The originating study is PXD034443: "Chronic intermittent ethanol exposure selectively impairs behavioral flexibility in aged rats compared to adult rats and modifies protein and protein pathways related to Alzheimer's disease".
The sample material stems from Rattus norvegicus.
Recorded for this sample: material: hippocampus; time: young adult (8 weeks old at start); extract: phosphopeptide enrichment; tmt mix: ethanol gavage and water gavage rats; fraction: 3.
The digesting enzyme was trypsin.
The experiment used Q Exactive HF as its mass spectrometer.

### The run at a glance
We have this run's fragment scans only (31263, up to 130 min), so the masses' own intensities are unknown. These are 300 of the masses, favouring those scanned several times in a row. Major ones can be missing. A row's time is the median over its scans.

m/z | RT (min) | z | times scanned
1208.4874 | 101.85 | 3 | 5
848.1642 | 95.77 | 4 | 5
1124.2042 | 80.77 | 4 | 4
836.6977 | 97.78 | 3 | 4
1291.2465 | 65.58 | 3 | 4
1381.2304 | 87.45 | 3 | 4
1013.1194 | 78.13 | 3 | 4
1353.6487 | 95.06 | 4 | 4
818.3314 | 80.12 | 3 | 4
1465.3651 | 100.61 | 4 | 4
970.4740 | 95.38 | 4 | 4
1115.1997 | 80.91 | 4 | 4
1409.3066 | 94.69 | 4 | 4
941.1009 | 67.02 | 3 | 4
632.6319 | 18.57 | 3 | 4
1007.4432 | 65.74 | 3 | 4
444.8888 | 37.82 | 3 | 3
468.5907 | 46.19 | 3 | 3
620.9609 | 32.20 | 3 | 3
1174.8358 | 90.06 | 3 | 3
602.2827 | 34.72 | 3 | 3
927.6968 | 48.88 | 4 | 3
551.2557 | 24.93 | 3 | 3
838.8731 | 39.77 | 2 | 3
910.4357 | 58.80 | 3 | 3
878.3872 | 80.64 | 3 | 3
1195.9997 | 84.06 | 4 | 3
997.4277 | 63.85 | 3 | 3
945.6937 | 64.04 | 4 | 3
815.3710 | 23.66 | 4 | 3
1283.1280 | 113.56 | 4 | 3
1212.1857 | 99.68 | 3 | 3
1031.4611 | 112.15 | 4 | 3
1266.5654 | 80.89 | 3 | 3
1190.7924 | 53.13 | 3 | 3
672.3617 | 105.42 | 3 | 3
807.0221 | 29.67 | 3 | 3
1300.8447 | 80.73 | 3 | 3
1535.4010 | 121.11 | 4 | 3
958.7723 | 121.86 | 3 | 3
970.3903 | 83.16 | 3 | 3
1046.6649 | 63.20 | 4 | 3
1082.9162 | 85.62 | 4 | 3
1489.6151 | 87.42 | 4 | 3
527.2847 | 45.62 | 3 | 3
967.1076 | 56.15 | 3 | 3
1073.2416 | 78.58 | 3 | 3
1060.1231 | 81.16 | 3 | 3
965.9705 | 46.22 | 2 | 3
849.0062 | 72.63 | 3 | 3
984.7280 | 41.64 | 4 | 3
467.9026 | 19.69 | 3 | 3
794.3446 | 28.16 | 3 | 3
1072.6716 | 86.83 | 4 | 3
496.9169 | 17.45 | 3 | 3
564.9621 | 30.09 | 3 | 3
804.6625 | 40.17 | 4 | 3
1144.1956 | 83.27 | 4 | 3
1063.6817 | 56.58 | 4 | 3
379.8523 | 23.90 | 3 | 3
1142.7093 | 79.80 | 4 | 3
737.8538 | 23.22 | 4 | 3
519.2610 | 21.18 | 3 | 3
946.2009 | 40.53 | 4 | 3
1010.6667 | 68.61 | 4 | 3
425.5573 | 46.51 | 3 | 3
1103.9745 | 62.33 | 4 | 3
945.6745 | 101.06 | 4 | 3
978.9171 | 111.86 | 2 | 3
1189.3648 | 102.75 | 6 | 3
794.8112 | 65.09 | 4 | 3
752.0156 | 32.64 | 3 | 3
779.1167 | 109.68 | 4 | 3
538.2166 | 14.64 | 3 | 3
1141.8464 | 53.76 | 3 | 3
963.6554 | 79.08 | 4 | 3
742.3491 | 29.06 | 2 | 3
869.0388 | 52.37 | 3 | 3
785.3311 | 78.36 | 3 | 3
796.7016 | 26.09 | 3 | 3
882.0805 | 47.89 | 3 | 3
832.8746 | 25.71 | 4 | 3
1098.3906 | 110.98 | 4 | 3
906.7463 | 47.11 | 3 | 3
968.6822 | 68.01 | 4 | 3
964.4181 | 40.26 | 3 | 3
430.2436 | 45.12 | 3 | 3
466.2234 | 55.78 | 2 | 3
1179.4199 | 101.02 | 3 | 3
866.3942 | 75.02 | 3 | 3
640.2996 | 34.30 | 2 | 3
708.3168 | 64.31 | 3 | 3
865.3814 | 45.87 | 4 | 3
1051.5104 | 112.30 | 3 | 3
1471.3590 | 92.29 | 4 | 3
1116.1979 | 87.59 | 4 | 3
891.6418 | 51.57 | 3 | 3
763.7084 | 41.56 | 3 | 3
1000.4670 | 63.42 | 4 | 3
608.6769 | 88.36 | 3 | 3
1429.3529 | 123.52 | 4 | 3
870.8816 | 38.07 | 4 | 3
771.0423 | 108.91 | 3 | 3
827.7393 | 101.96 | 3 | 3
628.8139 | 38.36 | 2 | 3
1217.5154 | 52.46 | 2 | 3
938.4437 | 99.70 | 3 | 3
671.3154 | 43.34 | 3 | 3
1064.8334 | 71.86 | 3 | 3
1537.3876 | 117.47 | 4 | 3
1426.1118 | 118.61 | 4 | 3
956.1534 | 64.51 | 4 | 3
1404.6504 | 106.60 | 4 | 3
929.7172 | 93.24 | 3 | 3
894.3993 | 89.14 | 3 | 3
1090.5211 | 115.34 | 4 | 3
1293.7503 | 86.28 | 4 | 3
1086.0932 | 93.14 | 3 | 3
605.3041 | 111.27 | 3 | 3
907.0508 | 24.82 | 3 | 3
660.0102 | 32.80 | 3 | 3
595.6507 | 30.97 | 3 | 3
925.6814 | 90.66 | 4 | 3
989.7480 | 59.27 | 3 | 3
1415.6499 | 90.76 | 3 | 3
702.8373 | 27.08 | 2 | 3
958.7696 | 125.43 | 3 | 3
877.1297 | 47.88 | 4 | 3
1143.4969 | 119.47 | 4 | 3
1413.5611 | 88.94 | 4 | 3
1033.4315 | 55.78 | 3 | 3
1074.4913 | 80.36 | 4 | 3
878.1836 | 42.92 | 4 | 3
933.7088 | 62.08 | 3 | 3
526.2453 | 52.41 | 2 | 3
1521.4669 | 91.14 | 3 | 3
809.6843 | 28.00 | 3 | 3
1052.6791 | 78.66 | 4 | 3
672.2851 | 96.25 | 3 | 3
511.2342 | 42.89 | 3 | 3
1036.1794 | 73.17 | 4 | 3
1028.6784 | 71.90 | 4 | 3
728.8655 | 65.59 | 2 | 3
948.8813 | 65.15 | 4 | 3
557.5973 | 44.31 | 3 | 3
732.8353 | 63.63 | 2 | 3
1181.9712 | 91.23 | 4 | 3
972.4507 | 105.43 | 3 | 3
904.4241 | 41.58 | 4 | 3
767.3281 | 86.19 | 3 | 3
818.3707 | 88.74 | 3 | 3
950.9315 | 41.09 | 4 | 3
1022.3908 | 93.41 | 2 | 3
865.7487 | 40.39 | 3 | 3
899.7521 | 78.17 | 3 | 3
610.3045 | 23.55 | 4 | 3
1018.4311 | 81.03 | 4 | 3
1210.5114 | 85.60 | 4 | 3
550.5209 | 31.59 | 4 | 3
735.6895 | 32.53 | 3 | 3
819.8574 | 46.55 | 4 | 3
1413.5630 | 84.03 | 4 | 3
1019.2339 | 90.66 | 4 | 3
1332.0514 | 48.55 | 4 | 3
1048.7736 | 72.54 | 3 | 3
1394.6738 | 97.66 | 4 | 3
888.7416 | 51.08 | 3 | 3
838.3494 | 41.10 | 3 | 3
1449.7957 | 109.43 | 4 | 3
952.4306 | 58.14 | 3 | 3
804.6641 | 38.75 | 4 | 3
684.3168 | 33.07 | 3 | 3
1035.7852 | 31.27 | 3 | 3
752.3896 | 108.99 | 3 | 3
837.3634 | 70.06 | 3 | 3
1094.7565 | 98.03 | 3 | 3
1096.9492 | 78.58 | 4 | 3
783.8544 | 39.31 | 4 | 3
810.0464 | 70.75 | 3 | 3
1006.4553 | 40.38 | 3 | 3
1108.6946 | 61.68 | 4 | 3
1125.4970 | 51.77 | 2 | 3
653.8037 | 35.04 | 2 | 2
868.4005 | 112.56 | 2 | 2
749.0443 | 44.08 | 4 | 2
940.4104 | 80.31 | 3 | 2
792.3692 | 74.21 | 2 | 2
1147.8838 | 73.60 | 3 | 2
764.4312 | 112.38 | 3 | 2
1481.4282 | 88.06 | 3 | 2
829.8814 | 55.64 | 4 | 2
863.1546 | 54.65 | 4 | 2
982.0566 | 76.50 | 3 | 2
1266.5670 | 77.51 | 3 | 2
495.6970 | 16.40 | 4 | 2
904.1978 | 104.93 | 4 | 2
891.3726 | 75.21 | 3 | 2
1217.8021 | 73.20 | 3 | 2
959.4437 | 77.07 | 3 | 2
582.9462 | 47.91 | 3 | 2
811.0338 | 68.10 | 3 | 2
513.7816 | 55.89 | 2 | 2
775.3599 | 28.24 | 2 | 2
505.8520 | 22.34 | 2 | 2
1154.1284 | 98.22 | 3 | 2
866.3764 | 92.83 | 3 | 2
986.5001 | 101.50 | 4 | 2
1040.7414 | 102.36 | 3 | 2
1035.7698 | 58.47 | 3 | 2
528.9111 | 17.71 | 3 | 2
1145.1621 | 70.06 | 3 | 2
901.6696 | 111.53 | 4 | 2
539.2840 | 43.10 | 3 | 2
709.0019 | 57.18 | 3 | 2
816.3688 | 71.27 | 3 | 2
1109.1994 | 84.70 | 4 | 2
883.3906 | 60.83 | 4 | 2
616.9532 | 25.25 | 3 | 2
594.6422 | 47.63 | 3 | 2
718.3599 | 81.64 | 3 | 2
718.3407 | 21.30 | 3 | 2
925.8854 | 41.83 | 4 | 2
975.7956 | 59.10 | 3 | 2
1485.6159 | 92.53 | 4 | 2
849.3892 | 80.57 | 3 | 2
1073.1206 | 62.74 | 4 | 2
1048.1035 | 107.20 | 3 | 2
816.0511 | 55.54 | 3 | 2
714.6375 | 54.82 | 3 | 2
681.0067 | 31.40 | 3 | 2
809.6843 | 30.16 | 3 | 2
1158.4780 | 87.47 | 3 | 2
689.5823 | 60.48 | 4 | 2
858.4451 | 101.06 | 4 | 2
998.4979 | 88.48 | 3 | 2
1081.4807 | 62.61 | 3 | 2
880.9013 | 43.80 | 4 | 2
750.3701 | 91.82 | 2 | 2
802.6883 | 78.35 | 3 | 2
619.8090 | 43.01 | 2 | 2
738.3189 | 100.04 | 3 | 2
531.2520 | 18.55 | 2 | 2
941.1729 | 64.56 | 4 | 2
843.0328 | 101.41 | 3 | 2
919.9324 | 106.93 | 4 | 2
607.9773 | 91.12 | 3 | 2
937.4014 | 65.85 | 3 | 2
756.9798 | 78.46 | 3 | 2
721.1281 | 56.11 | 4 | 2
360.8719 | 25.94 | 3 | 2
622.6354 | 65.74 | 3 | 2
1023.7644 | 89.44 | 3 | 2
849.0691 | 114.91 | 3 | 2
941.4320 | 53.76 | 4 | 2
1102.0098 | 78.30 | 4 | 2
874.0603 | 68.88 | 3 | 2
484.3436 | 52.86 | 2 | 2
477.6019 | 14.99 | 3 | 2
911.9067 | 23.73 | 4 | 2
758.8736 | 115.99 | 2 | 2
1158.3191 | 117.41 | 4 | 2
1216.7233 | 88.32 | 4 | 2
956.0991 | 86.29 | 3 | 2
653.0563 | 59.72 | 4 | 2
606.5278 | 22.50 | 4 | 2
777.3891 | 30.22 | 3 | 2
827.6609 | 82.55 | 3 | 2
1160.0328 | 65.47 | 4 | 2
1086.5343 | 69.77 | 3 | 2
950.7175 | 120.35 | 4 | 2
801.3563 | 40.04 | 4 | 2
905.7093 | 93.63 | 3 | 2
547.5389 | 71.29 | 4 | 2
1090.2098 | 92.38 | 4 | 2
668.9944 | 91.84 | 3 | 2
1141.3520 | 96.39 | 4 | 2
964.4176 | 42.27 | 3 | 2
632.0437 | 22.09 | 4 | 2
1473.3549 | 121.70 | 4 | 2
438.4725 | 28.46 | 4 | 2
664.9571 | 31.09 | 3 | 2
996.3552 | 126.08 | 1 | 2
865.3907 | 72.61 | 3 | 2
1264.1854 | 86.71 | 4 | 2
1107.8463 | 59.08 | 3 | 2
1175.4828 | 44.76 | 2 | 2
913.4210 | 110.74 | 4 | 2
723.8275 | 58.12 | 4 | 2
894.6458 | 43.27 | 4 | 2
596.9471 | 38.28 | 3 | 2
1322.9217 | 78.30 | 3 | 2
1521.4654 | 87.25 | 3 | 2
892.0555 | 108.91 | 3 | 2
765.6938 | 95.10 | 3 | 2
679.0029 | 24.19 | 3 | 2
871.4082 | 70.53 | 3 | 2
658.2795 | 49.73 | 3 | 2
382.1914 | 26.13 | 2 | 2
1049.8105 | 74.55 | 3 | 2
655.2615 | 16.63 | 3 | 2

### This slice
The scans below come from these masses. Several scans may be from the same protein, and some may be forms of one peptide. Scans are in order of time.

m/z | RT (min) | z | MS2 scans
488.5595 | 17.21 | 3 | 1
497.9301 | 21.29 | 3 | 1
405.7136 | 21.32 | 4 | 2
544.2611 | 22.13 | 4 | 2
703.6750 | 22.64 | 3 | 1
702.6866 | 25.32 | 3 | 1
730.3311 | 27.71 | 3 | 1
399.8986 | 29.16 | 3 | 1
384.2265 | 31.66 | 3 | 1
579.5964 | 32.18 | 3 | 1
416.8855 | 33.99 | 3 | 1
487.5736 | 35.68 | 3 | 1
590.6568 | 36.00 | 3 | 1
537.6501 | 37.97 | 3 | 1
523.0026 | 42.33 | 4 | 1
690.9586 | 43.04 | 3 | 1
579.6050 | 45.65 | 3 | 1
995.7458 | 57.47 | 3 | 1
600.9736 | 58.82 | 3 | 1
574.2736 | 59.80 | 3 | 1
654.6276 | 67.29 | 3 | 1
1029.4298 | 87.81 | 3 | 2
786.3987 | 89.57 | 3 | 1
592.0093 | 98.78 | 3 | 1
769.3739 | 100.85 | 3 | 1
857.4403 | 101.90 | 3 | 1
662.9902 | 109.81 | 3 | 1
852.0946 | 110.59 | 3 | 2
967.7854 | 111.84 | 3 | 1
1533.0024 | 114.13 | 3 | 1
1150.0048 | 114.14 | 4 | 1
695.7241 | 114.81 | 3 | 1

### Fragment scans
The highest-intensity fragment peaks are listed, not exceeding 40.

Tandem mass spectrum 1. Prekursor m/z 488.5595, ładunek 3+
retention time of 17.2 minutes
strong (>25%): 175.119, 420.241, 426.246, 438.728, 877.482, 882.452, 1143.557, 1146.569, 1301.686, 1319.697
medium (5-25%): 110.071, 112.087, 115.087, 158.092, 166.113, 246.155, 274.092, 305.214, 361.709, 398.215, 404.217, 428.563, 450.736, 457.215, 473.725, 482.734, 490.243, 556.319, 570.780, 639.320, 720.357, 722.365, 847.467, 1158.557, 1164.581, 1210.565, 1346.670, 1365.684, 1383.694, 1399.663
Labelled peaks:
112.087	imm(R-NH3)
158.092	y_1-NH3
175.119	y_1
246.155	y_2
305.214	tag ion
404.217	b_5++
420.241	b_1
426.246	y_4-CH4SO
438.728	b_6-H3PO4++
473.725	y_9-H3PO4++
490.243	y_4
Candidate: (+304.21)-DSRSGS(+79.97)PM(+15.99)AR, probability 98%

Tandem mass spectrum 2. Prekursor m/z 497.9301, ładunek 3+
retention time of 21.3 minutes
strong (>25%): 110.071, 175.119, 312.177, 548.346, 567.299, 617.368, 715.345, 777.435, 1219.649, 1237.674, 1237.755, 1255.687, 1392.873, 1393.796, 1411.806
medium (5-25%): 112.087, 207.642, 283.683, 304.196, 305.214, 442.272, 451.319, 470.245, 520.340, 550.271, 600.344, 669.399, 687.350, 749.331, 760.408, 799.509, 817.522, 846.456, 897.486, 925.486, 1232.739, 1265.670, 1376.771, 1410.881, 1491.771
Labelled peaks:
110.071	imm(H)
112.087	imm(R-NH3)
175.119	y_1
305.214	tag ion
470.245	y_4
548.346	b_2
550.271	y_5-NH3
567.299	y_5
617.368	b_3-H3PO4
687.350	a_3
715.345	b_3
760.408	y_7-NH3
777.435	y_7
846.456	y_8-H3PO4
897.486	a_5
925.486	b_5
1491.771	p
Candidate: (+304.21)-SRS(+79.97)PLPSHAR, probability 98%

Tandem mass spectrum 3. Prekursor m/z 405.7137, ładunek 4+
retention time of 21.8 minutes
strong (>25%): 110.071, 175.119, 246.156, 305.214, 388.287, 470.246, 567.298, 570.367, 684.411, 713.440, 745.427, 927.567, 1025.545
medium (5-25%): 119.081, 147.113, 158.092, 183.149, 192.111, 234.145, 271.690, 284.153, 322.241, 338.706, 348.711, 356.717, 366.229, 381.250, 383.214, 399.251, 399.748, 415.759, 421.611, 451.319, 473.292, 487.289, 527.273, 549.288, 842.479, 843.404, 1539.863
Against scan 2, the neutral mass is about 128.06 Da heavier. Recurring here: scan 2's y_1, y_4 and y_5. Shifted by that mass: that scan's b_3 to 843.404 (b_4 here).
Labelled peaks:
110.071	imm(H)
158.092	y_1-NH3
175.119	y_1
192.111	y_3++
246.156	y_2
284.153	y_5++
305.214	tag ion
338.706	b_3++
383.214	y_3
470.246	y_4
527.273	b_6++
549.288	y_5-H2O
567.298	y_5
745.427	b_4-H3PO4
842.479	b_5-H3PO4
843.404	b_4
Candidate: (+304.21)-QSRS(+79.97)PLPSHAR, probability 85%; (+304.21)-QS(+79.97)RSPLPSHAR, probability 15%
Positional isomers that this scan does not fully resolve.

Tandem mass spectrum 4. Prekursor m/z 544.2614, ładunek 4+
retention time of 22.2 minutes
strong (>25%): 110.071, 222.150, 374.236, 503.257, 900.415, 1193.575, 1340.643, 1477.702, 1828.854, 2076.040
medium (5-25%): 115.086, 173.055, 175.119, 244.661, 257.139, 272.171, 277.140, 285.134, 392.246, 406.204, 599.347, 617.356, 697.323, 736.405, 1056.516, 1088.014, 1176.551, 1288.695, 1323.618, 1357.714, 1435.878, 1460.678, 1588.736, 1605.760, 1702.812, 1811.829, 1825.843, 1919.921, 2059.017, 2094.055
Labelled peaks:
110.071	imm(H)
175.119	y_1
257.139	internal HF-CO
285.134	internal HF
406.204	y_4
503.257	y_5
599.347	b_3-H3PO4
697.323	b_3
736.405	b_4-H3PO4
900.415	y_9
1056.516	y_10
1176.551	y_11-NH3
1193.575	y_11
1323.618	y_12-NH3
1340.643	y_12
1460.678	y_13-NH3
1477.702	y_13
1588.736	y_14-NH3
1605.760	y_14
1702.812	y_15
Candidate: (+304.21)-S(+79.97)PQHFHRPGNEPSSGR, probability 99%

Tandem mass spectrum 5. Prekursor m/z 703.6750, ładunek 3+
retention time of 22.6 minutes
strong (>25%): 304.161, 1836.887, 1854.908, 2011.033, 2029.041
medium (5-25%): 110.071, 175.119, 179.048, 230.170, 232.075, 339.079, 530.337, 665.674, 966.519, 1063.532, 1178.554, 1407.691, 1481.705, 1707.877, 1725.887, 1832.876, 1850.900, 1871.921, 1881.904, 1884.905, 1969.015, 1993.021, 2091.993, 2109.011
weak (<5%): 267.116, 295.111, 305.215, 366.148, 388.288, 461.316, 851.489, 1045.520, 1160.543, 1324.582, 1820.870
Labelled peaks:
175.119	y_1
304.161	y_2
305.215	tag ion
461.316	b_1
530.337	b_2-H3PO4
851.489	y_4
966.519	y_5
1045.520	b_7-H3PO4
1063.532	y_6-H2O
1160.543	b_8-H3PO4
1481.705	y_10
1707.877	b_10-H3PO4
2109.011	p
Candidate: (+304.21)-RS(+79.97)PSSEDDK(+304.21)DER, probability 98%

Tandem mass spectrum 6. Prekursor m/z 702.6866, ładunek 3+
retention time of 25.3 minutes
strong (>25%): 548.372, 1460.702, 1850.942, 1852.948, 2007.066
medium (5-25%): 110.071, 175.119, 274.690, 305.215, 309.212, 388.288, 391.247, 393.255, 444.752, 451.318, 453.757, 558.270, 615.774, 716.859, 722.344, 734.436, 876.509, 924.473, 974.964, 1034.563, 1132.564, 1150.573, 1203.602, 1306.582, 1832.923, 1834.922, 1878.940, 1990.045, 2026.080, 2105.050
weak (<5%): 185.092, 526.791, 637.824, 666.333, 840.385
Labelled peaks:
274.690	y_2++
305.215	tag ion
309.212	b_2++
444.752	b_5-H3PO4++
451.318	y_1
548.372	y_2
615.774	b_7++
637.824	b_9-H3PO4++
666.333	b_10-H3PO4++
734.436	y_4
876.509	y_6
1132.564	b_7-H3PO4
1203.602	b_8-H3PO4
1460.702	b_11-H3PO4
Candidate: (+304.21)-RRSS(+79.97)DEDAAGEPK(+304.21), probability 55%; (+304.21)-RRS(+79.97)SDEDAAGEPK(+304.21), probability 40%
Positional isomers that this scan does not fully resolve.

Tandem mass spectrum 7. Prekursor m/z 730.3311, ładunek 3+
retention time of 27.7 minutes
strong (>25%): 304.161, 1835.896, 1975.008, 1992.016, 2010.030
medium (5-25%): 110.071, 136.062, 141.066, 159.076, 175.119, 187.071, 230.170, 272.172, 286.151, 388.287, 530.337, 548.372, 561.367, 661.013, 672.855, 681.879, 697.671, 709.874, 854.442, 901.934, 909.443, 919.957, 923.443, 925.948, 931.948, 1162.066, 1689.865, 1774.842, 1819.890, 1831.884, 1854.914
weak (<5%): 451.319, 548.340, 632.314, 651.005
Labelled peaks:
175.119	y_1
286.151	y_2-H2O
304.161	y_2
530.337	b_2-H3PO4
697.671	p-H3PO4+++
Candidate: (+304.21)-RS(+79.97)PSS(+79.97)EDDK(+304.21)DER, probability 35%; (+304.21)-RSPS(+79.97)S(+79.97)EDDK(+304.21)DER, probability 30%; (+304.21)-RS(+79.97)PS(+79.97)SEDDK(+304.21)DER, probability 25%
Positional isomers that this scan does not fully resolve.

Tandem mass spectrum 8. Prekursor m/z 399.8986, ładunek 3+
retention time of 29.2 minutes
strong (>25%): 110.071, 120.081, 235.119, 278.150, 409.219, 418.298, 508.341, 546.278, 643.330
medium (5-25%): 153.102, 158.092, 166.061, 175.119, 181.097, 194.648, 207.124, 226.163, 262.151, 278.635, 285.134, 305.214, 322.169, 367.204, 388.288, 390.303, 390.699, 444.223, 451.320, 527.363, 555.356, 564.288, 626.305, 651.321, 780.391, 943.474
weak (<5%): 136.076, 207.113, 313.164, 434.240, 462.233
Labelled peaks:
110.071	imm(H)
120.081	imm(F)
158.092	y_1-NH3
175.119	y_1
207.124	internal HP-CO
235.119	internal HP
262.151	y_2
285.134	internal HF
305.214	tag ion
313.164	y_5-H2O++
322.169	y_5++
390.303	a_1
390.699	y_6++
409.219	y_3
418.298	b_1
527.363	a_2
546.278	y_4
555.356	b_2
626.305	y_5-NH3
643.330	y_5
780.391	y_6
Candidate: (+304.21)-LHPHFSR, probability 99%

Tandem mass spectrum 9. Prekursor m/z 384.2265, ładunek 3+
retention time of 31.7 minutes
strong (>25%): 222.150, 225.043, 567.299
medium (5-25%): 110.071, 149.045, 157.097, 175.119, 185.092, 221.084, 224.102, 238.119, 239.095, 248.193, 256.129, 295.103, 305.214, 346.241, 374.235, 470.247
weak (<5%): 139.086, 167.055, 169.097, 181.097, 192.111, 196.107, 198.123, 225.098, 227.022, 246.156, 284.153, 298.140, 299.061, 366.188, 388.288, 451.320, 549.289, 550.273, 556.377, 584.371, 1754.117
Compared with scan 2, the neutral mass is about 341.11 Da lighter. Shared peaks include that scan's y_1, y_4 and y_5. Shifted by that mass: that scan's b_3 to 374.235 (b_1 here), b_5 to 584.371 (b_3 here).
Labelled peaks:
110.071	imm(H)
175.119	y_1
192.111	y_3++
246.156	y_2
284.153	y_5++
305.214	tag ion
346.241	a_1
366.188	y_3-NH3
374.235	b_1
470.247	y_4
549.289	y_5-H2O
550.273	y_5-NH3
556.377	a_3
567.299	y_5
584.371	b_3
Candidate: (+304.21)-S(-18.01)PLPSHAR, probability 90%

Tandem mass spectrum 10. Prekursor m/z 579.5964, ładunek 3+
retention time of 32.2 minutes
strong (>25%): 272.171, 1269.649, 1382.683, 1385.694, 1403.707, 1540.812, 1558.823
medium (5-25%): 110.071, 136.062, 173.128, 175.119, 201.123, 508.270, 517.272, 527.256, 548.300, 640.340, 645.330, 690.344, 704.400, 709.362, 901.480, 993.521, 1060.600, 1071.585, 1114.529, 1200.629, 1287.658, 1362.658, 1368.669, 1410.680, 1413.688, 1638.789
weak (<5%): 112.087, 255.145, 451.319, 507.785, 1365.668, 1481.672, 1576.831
Labelled peaks:
112.087	imm(R-NH3)
175.119	y_1
255.145	y_2-NH3
272.171	y_2
507.785	b_6-H3PO4++
527.256	y_5-H3PO4
548.300	b_2
640.340	y_6-H3PO4
704.400	b_3
901.480	b_5-H3PO4
1071.585	b_7-H3PO4
1200.629	b_8-H3PO4
Candidate: (+304.21)-QDRQS(+79.97)LGES(+79.97)PR, probability 99%

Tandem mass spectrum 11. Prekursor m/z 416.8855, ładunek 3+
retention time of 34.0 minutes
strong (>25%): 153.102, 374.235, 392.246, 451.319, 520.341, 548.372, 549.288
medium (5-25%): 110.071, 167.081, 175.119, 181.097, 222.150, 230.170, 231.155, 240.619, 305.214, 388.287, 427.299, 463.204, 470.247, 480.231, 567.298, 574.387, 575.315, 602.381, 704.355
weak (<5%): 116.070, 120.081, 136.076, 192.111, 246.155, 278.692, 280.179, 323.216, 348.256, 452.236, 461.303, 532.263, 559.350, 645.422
Relative to scan 3, this peptide measures about 371.19 Da lighter. The peaks in common include that scan's y_1, y_2 and y_3++.
Labelled peaks:
110.071	imm(H)
175.119	y_1
192.111	y_3++
246.155	y_2
305.214	tag ion
392.246	b_1
452.236	y_4-H3PO4
461.303	a_2
549.288	y_5-H3PO4
574.387	a_3
602.381	b_3
Candidate: (+304.21)-SPLPS(+79.97)HAR, probability 98%

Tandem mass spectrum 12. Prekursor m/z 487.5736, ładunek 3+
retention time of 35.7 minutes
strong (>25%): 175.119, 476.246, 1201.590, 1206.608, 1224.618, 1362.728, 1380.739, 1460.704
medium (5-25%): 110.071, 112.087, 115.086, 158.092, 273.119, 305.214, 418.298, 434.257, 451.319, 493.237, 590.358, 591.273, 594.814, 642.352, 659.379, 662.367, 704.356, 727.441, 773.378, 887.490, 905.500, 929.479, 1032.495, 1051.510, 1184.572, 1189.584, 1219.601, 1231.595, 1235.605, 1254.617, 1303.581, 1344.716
Labelled peaks:
112.087	imm(R-NH3)
158.092	y_1-NH3
175.119	y_1
273.119	y_2-NH3
305.214	tag ion
434.257	b_1
476.246	y_4
493.237	b_5++
590.358	b_2
591.273	y_5
594.814	b_8-H3PO4++
659.379	b_3-H3PO4
704.356	y_6
773.378	y_7-H3PO4
887.490	b_5-H3PO4
929.479	y_8-H3PO4
1460.704	p
Candidate: (+304.21)-ERS(+79.97)LDSVDR, probability 99%

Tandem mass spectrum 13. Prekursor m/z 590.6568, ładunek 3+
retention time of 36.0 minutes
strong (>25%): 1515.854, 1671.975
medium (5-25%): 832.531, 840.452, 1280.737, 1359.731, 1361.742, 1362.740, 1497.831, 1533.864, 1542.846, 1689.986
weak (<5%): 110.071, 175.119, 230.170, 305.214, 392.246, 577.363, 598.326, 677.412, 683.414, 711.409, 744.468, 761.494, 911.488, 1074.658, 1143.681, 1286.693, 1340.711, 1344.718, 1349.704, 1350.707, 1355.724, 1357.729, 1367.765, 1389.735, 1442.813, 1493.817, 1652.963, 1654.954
Labelled peaks:
110.071	imm(H)
175.119	y_1
305.214	tag ion
392.246	b_1
598.326	b_3-H3PO4
711.409	b_4-H3PO4
744.468	y_4-NH3
761.494	y_4
832.531	y_5
840.452	b_5-H3PO4
911.488	b_6-H3PO4
1074.658	y_7
1143.681	y_8-H3PO4
1280.737	y_9-H3PO4
Candidate: (+304.21)-SHS(+79.97)LEAPGK(+304.21)R, probability 98%

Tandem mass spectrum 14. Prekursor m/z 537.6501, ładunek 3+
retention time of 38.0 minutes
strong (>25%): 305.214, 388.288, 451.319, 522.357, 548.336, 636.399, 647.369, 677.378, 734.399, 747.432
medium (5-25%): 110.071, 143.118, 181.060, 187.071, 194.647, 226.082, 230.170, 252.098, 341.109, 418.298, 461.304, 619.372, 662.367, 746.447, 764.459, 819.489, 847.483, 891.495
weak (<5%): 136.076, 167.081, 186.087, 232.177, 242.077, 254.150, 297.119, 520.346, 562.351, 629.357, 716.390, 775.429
Labelled peaks:
186.087	internal NA
187.071	internal EG
305.214	tag ion
451.319	y_1
520.346	a_2
522.357	y_2
548.336	b_2
562.351	internal K(+304.21)E
619.372	y_3-NH3
636.399	y_3
677.378	b_3
716.390	b_4-H2O
734.399	b_4
746.447	y_4-H2O
747.432	y_4-NH3
764.459	y_4
819.489	a_5
847.483	b_5
Candidate: DK(+304.21)EGIQNAK(+304.21), probability 99%

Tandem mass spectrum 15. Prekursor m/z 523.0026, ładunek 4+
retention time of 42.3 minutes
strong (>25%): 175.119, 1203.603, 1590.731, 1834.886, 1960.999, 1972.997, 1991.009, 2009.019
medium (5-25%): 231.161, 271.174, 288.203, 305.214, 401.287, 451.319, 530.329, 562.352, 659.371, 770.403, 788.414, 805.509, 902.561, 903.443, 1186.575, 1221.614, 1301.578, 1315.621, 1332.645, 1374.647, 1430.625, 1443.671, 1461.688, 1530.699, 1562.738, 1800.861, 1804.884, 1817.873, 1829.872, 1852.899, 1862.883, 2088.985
Labelled peaks:
175.119	y_1
231.161	b_1++
271.174	y_2-NH3
288.203	y_2
305.214	tag ion
401.287	y_3
530.329	y_4
659.371	y_5
770.403	y_6-H2O
788.414	y_6
903.443	y_7
1203.603	b_8-H3PO4
1301.578	b_8
1332.645	b_9-H3PO4
1374.647	y_11
1430.625	b_9
1443.671	y_12-H3PO4
1461.688	b_10-H3PO4
1530.699	y_13-H3PO4
1590.731	b_11-H3PO4
2088.985	p
Candidate: (+304.21)-RSS(+79.97)GREEDEEELLR, probability 75%; (+304.21)-RS(+79.97)SGREEDEEELLR, probability 20%
Positional isomers that this scan does not fully resolve.

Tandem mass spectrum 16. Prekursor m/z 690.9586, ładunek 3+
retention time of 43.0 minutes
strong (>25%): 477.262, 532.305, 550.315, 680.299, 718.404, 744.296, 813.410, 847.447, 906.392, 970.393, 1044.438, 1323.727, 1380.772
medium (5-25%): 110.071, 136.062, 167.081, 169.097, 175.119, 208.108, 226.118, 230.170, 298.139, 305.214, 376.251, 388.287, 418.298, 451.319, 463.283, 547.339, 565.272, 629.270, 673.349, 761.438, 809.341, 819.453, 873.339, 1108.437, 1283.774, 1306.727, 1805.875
Labelled peaks:
175.119	y_1
298.139	internal PAE
305.214	tag ion
376.251	b_1
463.283	b_2
532.305	b_3-H2O
550.315	b_3
565.272	y_5-CH4SO
629.270	y_5
680.299	y_6-CH4SO
718.404	b_5
744.296	y_6
809.341	y_7-CH4SO
819.453	a_6
847.447	b_6
873.339	y_7
906.392	y_8-CH4SO
970.393	y_8
Candidate: (+304.21)-ASSPAESS(+79.97)PEDSGYM(+15.99)R, probability 80%; (+304.21)-ASSPAES(+79.97)SPEDSGYM(+15.99)R, probability 20%
Positional isomers that this scan does not fully resolve.

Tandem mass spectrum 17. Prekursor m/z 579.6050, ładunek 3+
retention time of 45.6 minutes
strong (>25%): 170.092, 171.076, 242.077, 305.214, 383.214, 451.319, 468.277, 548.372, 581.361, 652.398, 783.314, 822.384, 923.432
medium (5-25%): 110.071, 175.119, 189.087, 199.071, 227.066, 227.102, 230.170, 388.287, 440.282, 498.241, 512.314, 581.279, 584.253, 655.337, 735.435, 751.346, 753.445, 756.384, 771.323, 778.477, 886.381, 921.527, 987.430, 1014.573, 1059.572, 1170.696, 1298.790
Labelled peaks:
110.071	imm(H)
175.119	y_1
305.214	tag ion
383.214	y_3
440.282	a_1
468.277	b_1
498.241	y_4
581.279	y_5-CH4SO
581.361	b_2
652.398	b_3
735.435	b_4-H2O
753.445	b_4
886.381	y_8-H3PO4
987.430	y_9-H3PO4
Candidate: (+304.21)-YLATAS(+79.97)TM(+15.99)DHAR, probability 65%; (+304.21)-YLATAST(+79.97)M(+15.99)DHAR, probability 30%
Positional isomers that this scan does not fully resolve.

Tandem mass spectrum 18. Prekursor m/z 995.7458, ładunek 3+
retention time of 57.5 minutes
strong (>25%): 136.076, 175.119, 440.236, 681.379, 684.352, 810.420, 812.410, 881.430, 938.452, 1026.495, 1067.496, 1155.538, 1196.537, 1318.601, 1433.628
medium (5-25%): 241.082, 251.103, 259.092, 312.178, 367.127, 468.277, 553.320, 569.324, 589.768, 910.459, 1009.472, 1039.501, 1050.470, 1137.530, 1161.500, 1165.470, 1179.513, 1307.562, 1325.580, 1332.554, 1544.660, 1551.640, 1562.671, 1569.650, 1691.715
Labelled peaks:
136.076	imm(Y)
175.119	y_1
241.082	internal EE-H2O
259.092	internal EE
312.178	y_2
440.236	y_3
468.277	b_1
553.320	y_4
569.324	b_2
681.379	y_5
684.352	b_3
810.420	y_6
812.410	b_4
881.430	b_5-H3PO4
938.452	b_6-H3PO4
1009.472	y_8-NH3
1026.495	y_8
1067.496	b_7-H3PO4
1137.530	y_9-H2O
1155.538	y_9
1165.470	b_7
1196.537	b_8-H3PO4
1318.601	y_10
1325.580	b_9-H3PO4
1433.628	y_11
1544.660	y_12-H2O
1562.671	y_12
1569.650	b_11-H3PO4
1691.715	y_13
Candidate: (+304.21)-YTDQS(+79.97)GEEEEDYESEEQIQHR, probability 99%

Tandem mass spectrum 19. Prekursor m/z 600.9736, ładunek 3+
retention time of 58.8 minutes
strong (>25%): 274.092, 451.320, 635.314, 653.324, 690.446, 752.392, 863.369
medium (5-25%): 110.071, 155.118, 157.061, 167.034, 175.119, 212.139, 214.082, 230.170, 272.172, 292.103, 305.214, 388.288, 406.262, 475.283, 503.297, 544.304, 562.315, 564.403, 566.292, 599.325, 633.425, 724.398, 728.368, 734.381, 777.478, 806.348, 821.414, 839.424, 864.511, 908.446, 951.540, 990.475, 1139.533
Labelled peaks:
305.214	tag ion
406.262	b_1
451.320	y_1
564.403	y_2
566.292	b_2
633.425	y_3-H3PO4
635.314	b_3-H2O
653.324	b_3
690.446	y_4-H3PO4
724.398	a_4
734.381	b_4-H2O
752.392	b_4
777.478	y_5-H3PO4
821.414	b_5-H2O
839.424	b_5
864.511	y_6-H3PO4
908.446	b_6-H2O
951.540	y_7-H3PO4
1139.533	b_9-H3PO4
Candidate: (+304.21)-TC(+57.02)SVSSSGS(+79.97)IK(+304.21), probability 98%

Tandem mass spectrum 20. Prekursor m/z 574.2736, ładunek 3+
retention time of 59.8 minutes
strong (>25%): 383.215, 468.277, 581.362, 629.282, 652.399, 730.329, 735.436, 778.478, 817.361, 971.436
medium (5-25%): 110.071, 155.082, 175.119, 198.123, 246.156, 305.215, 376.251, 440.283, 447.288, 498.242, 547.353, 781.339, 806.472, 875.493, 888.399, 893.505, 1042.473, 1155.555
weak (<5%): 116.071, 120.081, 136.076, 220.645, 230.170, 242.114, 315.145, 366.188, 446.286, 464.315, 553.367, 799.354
Labelled peaks:
110.071	imm(H)
136.076	imm(Y)
175.119	y_1
246.156	y_2
305.215	tag ion
315.145	y_5++
366.188	y_3-NH3
383.215	y_3
440.283	a_1
468.277	b_1
498.242	y_4
553.367	a_2
581.362	b_2
629.282	y_5
652.399	b_3
730.329	y_6
735.436	b_4-H3PO4
799.354	y_7-H2O
806.472	b_5-H3PO4
817.361	y_7
888.399	y_8
893.505	b_6-H3PO4
971.436	y_9-H3PO4
1042.473	y_10-H3PO4
1155.555	y_11-H3PO4
Candidate: (+304.21)-YLAT(+79.97)ASTMDHAR, probability 98%

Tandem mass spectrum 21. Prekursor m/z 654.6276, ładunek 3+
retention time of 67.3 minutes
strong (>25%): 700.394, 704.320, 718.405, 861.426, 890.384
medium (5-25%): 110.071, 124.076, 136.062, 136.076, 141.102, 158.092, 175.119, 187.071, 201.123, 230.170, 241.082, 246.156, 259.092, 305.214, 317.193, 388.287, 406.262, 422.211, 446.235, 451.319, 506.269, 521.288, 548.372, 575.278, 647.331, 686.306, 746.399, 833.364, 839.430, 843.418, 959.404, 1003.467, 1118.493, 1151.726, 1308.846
Labelled peaks:
158.092	y_1-NH3
175.119	y_1
187.071	internal GE
241.082	internal EE-H2O
246.156	y_2
259.092	internal EE
305.214	tag ion
317.193	y_3
406.262	b_1
446.235	y_4
521.288	b_2
575.278	y_5
647.331	b_4-H3PO4
686.306	y_6-H2O
704.320	y_6
746.399	b_5-H3PO4
833.364	y_7
861.426	b_6-H3PO4
890.384	y_8
959.404	b_6
1003.467	y_9
1118.493	y_10
Candidate: (+304.21)-TN(+0.98)GS(+79.97)VDLGEEEEAAR, probability 90%

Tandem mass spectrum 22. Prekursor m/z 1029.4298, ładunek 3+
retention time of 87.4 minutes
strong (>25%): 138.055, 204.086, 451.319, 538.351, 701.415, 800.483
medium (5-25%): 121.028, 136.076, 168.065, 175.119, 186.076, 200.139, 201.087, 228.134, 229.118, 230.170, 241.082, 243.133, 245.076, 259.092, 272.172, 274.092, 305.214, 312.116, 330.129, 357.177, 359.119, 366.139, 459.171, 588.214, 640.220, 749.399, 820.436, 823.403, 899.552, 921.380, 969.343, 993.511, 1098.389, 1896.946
Labelled peaks: no ion series assigned
Candidate: none found

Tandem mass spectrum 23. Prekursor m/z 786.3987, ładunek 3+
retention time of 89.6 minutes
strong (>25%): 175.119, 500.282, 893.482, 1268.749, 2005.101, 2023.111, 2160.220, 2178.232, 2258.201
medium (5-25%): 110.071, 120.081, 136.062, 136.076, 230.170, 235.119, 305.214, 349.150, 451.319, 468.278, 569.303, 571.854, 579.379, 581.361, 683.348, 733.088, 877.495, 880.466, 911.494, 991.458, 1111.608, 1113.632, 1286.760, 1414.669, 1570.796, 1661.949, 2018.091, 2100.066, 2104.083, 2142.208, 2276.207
Labelled peaks:
136.076	imm(Y)
175.119	y_1
305.214	tag ion
468.278	b_1
500.282	y_4
569.303	y_5-H3PO4
571.854	b_4++
581.361	b_2
683.348	y_6-H3PO4
880.466	b_10-H3PO4++
893.482	y_8-H3PO4
991.458	y_8
1268.749	b_6-H3PO4
Candidate: (+304.21)-YIEK(+304.21)GS(+79.97)PLNS(+79.97)PLDR, probability 99%

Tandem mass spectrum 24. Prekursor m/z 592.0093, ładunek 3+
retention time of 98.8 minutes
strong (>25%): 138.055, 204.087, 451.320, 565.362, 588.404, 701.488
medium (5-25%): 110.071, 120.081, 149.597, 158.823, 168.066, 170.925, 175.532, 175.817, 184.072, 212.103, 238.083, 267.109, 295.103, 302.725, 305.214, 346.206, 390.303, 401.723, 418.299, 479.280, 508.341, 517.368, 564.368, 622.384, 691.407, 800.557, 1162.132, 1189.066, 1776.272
Labelled peaks:
305.214	tag ion
346.206	y_5-H3PO4++
390.303	a_1
418.299	b_1
451.320	y_1
508.341	y_2
517.368	b_2
565.362	y_3
588.404	b_3
622.384	y_4
691.407	y_5-H3PO4
701.488	b_4
800.557	b_5
Candidate: (+304.21)-IVALVGQS(+79.97)GGGK(+304.21), probability 99%

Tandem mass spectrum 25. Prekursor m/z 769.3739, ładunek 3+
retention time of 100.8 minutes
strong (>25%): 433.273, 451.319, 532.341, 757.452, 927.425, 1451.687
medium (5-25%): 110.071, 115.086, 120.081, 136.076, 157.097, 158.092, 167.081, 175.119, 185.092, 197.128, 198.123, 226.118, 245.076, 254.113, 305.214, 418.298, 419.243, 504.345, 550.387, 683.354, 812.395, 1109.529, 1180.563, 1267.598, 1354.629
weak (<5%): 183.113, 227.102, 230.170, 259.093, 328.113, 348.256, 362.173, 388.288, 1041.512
Labelled peaks:
136.076	imm(Y)
157.097	internal PS-CO
158.092	y_1-NH3
167.081	internal PS-H2O
175.119	y_1
185.092	internal PS
197.128	internal VP
198.123	internal PQ-CO
226.118	internal PQ
245.076	internal DE
305.214	tag ion
419.243	y_3
433.273	b_1
504.345	a_2
532.341	b_2
683.354	y_5
757.452	b_4
812.395	y_6
927.425	y_7
1109.529	y_9-H3PO4
1180.563	y_10-H3PO4
1267.598	y_11-H3PO4
1354.629	y_12-H3PO4
1451.687	y_13-H3PO4
Candidate: (+304.21)-QVPQPSSAS(+79.97)LDEYTLMR, probability 95%

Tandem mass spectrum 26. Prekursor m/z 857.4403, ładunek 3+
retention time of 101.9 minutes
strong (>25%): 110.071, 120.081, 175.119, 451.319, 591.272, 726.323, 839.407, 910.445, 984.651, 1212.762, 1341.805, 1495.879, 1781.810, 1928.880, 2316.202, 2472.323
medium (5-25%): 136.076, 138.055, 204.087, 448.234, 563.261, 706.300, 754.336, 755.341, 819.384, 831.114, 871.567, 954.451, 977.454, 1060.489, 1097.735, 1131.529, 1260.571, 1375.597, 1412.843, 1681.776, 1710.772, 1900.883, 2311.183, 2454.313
Labelled peaks:
175.119	y_1
591.272	y_5
706.300	y_6
819.384	y_7
871.567	b_5
977.454	y_9
984.651	b_6
1060.489	y_10-H3PO4
1097.735	b_7
1131.529	y_11-H3PO4
1212.762	b_8
1260.571	y_12-H3PO4
1341.805	b_9
1375.597	y_13-H3PO4
1412.843	b_10
1495.879	b_11-H3PO4
Candidate: (+304.21)-RPTVLILDEAT(+79.97)SALDAESER, probability 95%

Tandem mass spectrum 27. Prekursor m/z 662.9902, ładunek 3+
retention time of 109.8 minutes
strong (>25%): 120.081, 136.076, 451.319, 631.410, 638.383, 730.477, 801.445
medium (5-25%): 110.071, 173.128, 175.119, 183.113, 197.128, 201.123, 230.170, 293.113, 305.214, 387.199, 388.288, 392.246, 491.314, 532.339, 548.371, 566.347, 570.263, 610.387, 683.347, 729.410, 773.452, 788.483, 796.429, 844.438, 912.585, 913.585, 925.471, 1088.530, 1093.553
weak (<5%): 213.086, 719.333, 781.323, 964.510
Labelled peaks:
120.081	imm(F)
136.076	imm(Y)
175.119	y_1
213.086	internal PD
293.113	internal YE
305.214	tag ion
387.199	y_3
392.246	b_1
491.314	b_2
570.263	y_5-H3PO4
610.387	a_3
638.383	b_3
683.347	y_6-H3PO4
773.452	a_4
781.323	y_6
796.429	y_7-H3PO4
801.445	b_4
925.471	y_8-H3PO4
964.510	b_5
1088.530	y_9-H3PO4
1093.553	b_6
Candidate: (+304.21)-SVFYYEILNS(+79.97)PDR, probability 99%

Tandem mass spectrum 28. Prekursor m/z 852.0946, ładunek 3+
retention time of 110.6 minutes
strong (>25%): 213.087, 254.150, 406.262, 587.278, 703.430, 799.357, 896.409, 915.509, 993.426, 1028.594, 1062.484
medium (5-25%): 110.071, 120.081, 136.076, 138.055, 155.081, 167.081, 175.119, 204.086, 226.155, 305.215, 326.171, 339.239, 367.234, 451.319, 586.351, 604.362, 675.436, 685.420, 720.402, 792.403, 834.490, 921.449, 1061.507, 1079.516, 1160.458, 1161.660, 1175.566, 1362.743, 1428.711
Labelled peaks:
155.081	internal PG
175.119	y_1
213.087	internal PD
254.150	internal PGV
305.215	tag ion
326.171	internal PDL
367.234	internal LPGV
406.262	b_1
586.351	b_3-H2O
587.278	y_5
604.362	b_3
675.436	a_4
685.420	b_4-H2O
703.430	b_4
799.357	y_7
896.409	y_8
915.509	b_6
1028.594	b_7
1062.484	y_10-H3PO4
1160.458	y_10
1175.566	y_11-H3PO4
1428.711	y_14-H3PO4
Candidate: (+304.21)-TPTVPDLPGVLPS(+79.97)PPDGPEER, probability 99%

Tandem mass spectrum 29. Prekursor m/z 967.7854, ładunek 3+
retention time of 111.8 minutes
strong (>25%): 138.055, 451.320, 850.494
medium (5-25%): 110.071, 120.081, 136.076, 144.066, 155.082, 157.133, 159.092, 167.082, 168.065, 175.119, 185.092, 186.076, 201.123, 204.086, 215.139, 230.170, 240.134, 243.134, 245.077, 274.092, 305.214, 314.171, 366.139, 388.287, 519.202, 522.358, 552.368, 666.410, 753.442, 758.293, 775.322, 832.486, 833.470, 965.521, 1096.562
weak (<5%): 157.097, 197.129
Labelled peaks:
157.097	internal PS-CO
159.092	imm(W)
167.082	internal PS-H2O
185.092	internal PS
215.139	internal LE-CO
243.134	internal LE
305.214	tag ion
314.171	internal LEA
451.320	y_1
519.202	b_4
552.368	y_2
666.410	y_3
753.442	y_4
758.293	b_7-NH3
775.322	b_7
832.486	y_5-H2O
833.470	y_5-NH3
850.494	y_5
965.521	y_6
1096.562	y_7
Candidate: MSNWQGAIDSC(+57.02)LEALEMDPSNTK(+304.21), probability 90%

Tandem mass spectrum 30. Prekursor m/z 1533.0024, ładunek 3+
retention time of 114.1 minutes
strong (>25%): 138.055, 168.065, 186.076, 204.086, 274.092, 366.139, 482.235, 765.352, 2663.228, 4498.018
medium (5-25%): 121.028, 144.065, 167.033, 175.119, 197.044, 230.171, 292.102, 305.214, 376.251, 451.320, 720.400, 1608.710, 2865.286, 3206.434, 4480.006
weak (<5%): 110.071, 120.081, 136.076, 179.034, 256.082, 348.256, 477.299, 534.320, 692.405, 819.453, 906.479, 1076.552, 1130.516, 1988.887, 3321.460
Labelled peaks:
120.081	imm(F)
136.076	imm(Y)
175.119	y_1
305.214	tag ion
348.256	a_1
376.251	b_1
477.299	b_2
482.235	y_4
534.320	b_3
692.405	a_4
720.400	b_4
765.352	y_7
906.479	b_5
1608.710	y_15
1988.887	y_19
2663.228	y_26
2865.286	y_28
Candidate: (+304.21)-ATGWWS(+79.97)SDDNLDSDSGFLGGRPPGEPGGPFC(+57.02)LDAPDGSYR, probability 50%; (+304.21)-ATGWWSS(+79.97)DDNLDSDSGFLGGRPPGEPGGPFC(+57.02)LDAPDGSYR, probability 35%
Positional isomers that this scan does not fully resolve.

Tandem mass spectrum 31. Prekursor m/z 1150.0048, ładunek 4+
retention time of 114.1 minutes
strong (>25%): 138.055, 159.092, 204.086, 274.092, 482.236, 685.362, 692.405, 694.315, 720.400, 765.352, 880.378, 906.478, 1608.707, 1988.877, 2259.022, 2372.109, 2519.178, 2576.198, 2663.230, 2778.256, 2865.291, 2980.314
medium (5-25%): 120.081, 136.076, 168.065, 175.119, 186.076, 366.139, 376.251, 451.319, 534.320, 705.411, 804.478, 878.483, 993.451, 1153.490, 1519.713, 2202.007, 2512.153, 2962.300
Labelled peaks:
120.081	imm(F)
136.076	imm(Y)
159.092	imm(W)
175.119	y_1
376.251	b_1
482.236	y_4
534.320	b_3
692.405	a_4
694.315	y_6
720.400	b_4
765.352	y_7
878.483	a_5
880.378	y_8
906.478	b_5
1153.490	y_10
1519.713	b_11-H3PO4
1608.707	y_15
1988.877	y_19
2202.007	y_21
2259.022	y_22
2372.109	y_23
2519.178	y_24
2576.198	y_25
2663.230	y_26
2778.256	y_27
2865.291	y_28
2962.300	y_29-H2O
2980.314	y_29
Candidate: (+304.21)-ATGWWSS(+79.97)DDNLDSDSGFLGGRPPGEPGGPFC(+57.02)LDAPDGSYR, probability 55%; (+304.21)-ATGWWS(+79.97)SDDNLDSDSGFLGGRPPGEPGGPFC(+57.02)LDAPDGSYR, probability 45%
Positional isomers that this scan does not fully resolve.

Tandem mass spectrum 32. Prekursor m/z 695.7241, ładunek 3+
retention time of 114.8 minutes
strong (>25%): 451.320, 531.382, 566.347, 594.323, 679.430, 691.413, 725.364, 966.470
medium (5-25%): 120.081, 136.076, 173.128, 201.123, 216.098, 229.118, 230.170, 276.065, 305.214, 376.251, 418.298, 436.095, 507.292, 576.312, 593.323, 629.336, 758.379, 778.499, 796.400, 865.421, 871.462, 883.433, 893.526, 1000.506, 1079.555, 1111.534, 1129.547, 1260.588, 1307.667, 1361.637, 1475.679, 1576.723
Labelled peaks:
201.123	internal DI-CO
229.118	internal DI
276.065	internal C(+57.02)D
305.214	tag ion
418.298	b_1
436.095	internal C(+57.02)C(+57.02)D
451.320	y_1
531.382	b_2
566.347	y_2
679.430	y_3
691.413	b_3
778.499	y_4
893.526	y_5
966.470	b_5
1079.555	b_6
1307.667	b_8
Candidate: (+304.21)-LIC(+57.02)C(+57.02)DILDVLDK(+304.21), probability 99%

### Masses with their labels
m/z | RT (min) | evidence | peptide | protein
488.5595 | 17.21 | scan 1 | (+304.21)-DSRSGS(+79.97)PM(+15.99)AR | Mbp
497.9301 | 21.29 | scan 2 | (+304.21)-SRS(+79.97)PLPSHAR | Mbp
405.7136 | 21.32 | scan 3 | (+304.21)-QSRS(+79.97)PLPSHAR (site uncertain) | Mbp
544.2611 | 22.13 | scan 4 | (+304.21)-S(+79.97)PQHFHRPGNEPSSGR | Ablim1
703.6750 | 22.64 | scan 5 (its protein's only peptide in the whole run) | (+304.21)-RS(+79.97)PSSEDDK(+304.21)DER | Katnb1 (rests on one peptide)
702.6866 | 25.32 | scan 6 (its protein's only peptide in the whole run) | (+304.21)-RRSS(+79.97)DEDAAGEPK(+304.21) (site uncertain) | Polr3c (rests on one peptide)
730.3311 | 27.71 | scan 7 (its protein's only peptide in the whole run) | (+304.21)-RS(+79.97)PSS(+79.97)EDDK(+304.21)DER (site uncertain) | Katnb1 (rests on one peptide)
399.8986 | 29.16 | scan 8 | (+304.21)-LHPHFSR | Hk1 (or a close relative)
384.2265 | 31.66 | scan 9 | (+304.21)-S(-18.01)PLPSHAR | Mbp
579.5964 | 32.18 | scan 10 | (+304.21)-QDRQS(+79.97)LGES(+79.97)PR | Ablim1
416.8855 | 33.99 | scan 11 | (+304.21)-SPLPS(+79.97)HAR | Mbp
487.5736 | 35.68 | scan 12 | (+304.21)-ERS(+79.97)LDSVDR | Dlgap3
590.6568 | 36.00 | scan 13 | (+304.21)-SHS(+79.97)LEAPGK(+304.21)R | Dlgap3
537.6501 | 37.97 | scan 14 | DK(+304.21)EGIQNAK(+304.21) | Hk1
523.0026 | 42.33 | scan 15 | (+304.21)-RSS(+79.97)GREEDEEELLR (site uncertain) | Ablim1
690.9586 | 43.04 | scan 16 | (+304.21)-ASSPAESS(+79.97)PEDSGYM(+15.99)R (site uncertain) | Irs2
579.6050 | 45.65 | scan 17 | (+304.21)-YLATAS(+79.97)TM(+15.99)DHAR (site uncertain) | Mbp
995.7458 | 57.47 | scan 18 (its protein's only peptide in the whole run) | (+304.21)-YTDQS(+79.97)GEEEEDYESEEQIQHR | Coq9 (rests on one peptide)
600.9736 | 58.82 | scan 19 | (+304.21)-TC(+57.02)SVSSSGS(+79.97)IK(+304.21) | Elfn2
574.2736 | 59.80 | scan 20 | (+304.21)-YLAT(+79.97)ASTMDHAR | Mbp
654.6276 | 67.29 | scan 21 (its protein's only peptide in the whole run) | (+304.21)-TN(+0.98)GS(+79.97)VDLGEEEEAAR | Mpp1 (rests on one peptide)
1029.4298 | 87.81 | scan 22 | unlabelled | -
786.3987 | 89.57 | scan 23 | (+304.21)-YIEK(+304.21)GS(+79.97)PLNS(+79.97)PLDR | Elfn2
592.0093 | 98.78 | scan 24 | (+304.21)-IVALVGQS(+79.97)GGGK(+304.21) | Abcb8
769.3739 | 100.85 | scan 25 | (+304.21)-QVPQPSSAS(+79.97)LDEYTLMR | Irs2
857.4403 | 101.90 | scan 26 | (+304.21)-RPTVLILDEAT(+79.97)SALDAESER | Abcb8
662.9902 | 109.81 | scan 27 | (+304.21)-SVFYYEILNS(+79.97)PDR | Ywhae
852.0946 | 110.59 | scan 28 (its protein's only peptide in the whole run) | (+304.21)-TPTVPDLPGVLPS(+79.97)PPDGPEER | Mtss1 (rests on one peptide)
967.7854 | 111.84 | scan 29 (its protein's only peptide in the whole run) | MSNWQGAIDSC(+57.02)LEALEMDPSNTK(+304.21) | Ppid (rests on one peptide)
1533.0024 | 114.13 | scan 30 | (+304.21)-ATGWWS(+79.97)SDDNLDSDSGFLGGRPPGEPGGPFC(+57.02)LDAPDGSYR (site uncertain) | Dlgap3
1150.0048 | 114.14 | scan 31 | (+304.21)-ATGWWSS(+79.97)DDNLDSDSGFLGGRPPGEPGGPFC(+57.02)LDAPDGSYR (site uncertain) | Dlgap3
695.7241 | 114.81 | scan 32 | (+304.21)-LIC(+57.02)C(+57.02)DILDVLDK(+304.21) | Ywhae

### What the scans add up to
- Scans 1, 2, 3, 9, 11, 17 and 20: 5 peptides of Myelin basic protein (Mbp, P02688). These scans cover residues 15-26, 65-75 and 185-194 of its 195 residues.
- Scans 4, 10 and 15: 3 peptides of Actin-binding LIM protein 1 (Ablim1, A0A8I5ZVV8). These scans cover residues 445-455, 500-515 and 612-625 of its 805 residues.
- Scans 8 and 14: 2 peptides of Hexokinase-1 (Hk1, P05708). These scans cover residues 345-353 and 867-873 of its 918 residues. 1 of the peptides could also come from a close relative.
- Scans 12, 13, 30 and 31: 3 peptides of Disks large-associated protein 3 (Dlgap3, P97838). These scans cover residues 183-192, 256-295 and 928-936 of its 977 residues.
- Scans 16 and 25: 2 peptides of Insulin receptor substrate 2 (Irs2, F1MAL5). These scans cover residues 583-599 and 722-737 of its 1327 residues.
- Scans 19 and 23: 2 peptides of RCG59981 (Elfn2, A6HSL8). These scans cover residues 628-638 and 663-676 of its 881 residues.
- Scans 24 and 26: 2 peptides of Mitochondrial potassium channel ATP-binding subunit (Abcb8, Q5RKI8). These scans cover residues 484-495 and 611-630 of its 714 residues.
- Scans 27 and 32: 2 peptides of 14-3-3 protein epsilon (Ywhae, P62260). These scans cover residues 95-106 and 178-190 of its 255 residues.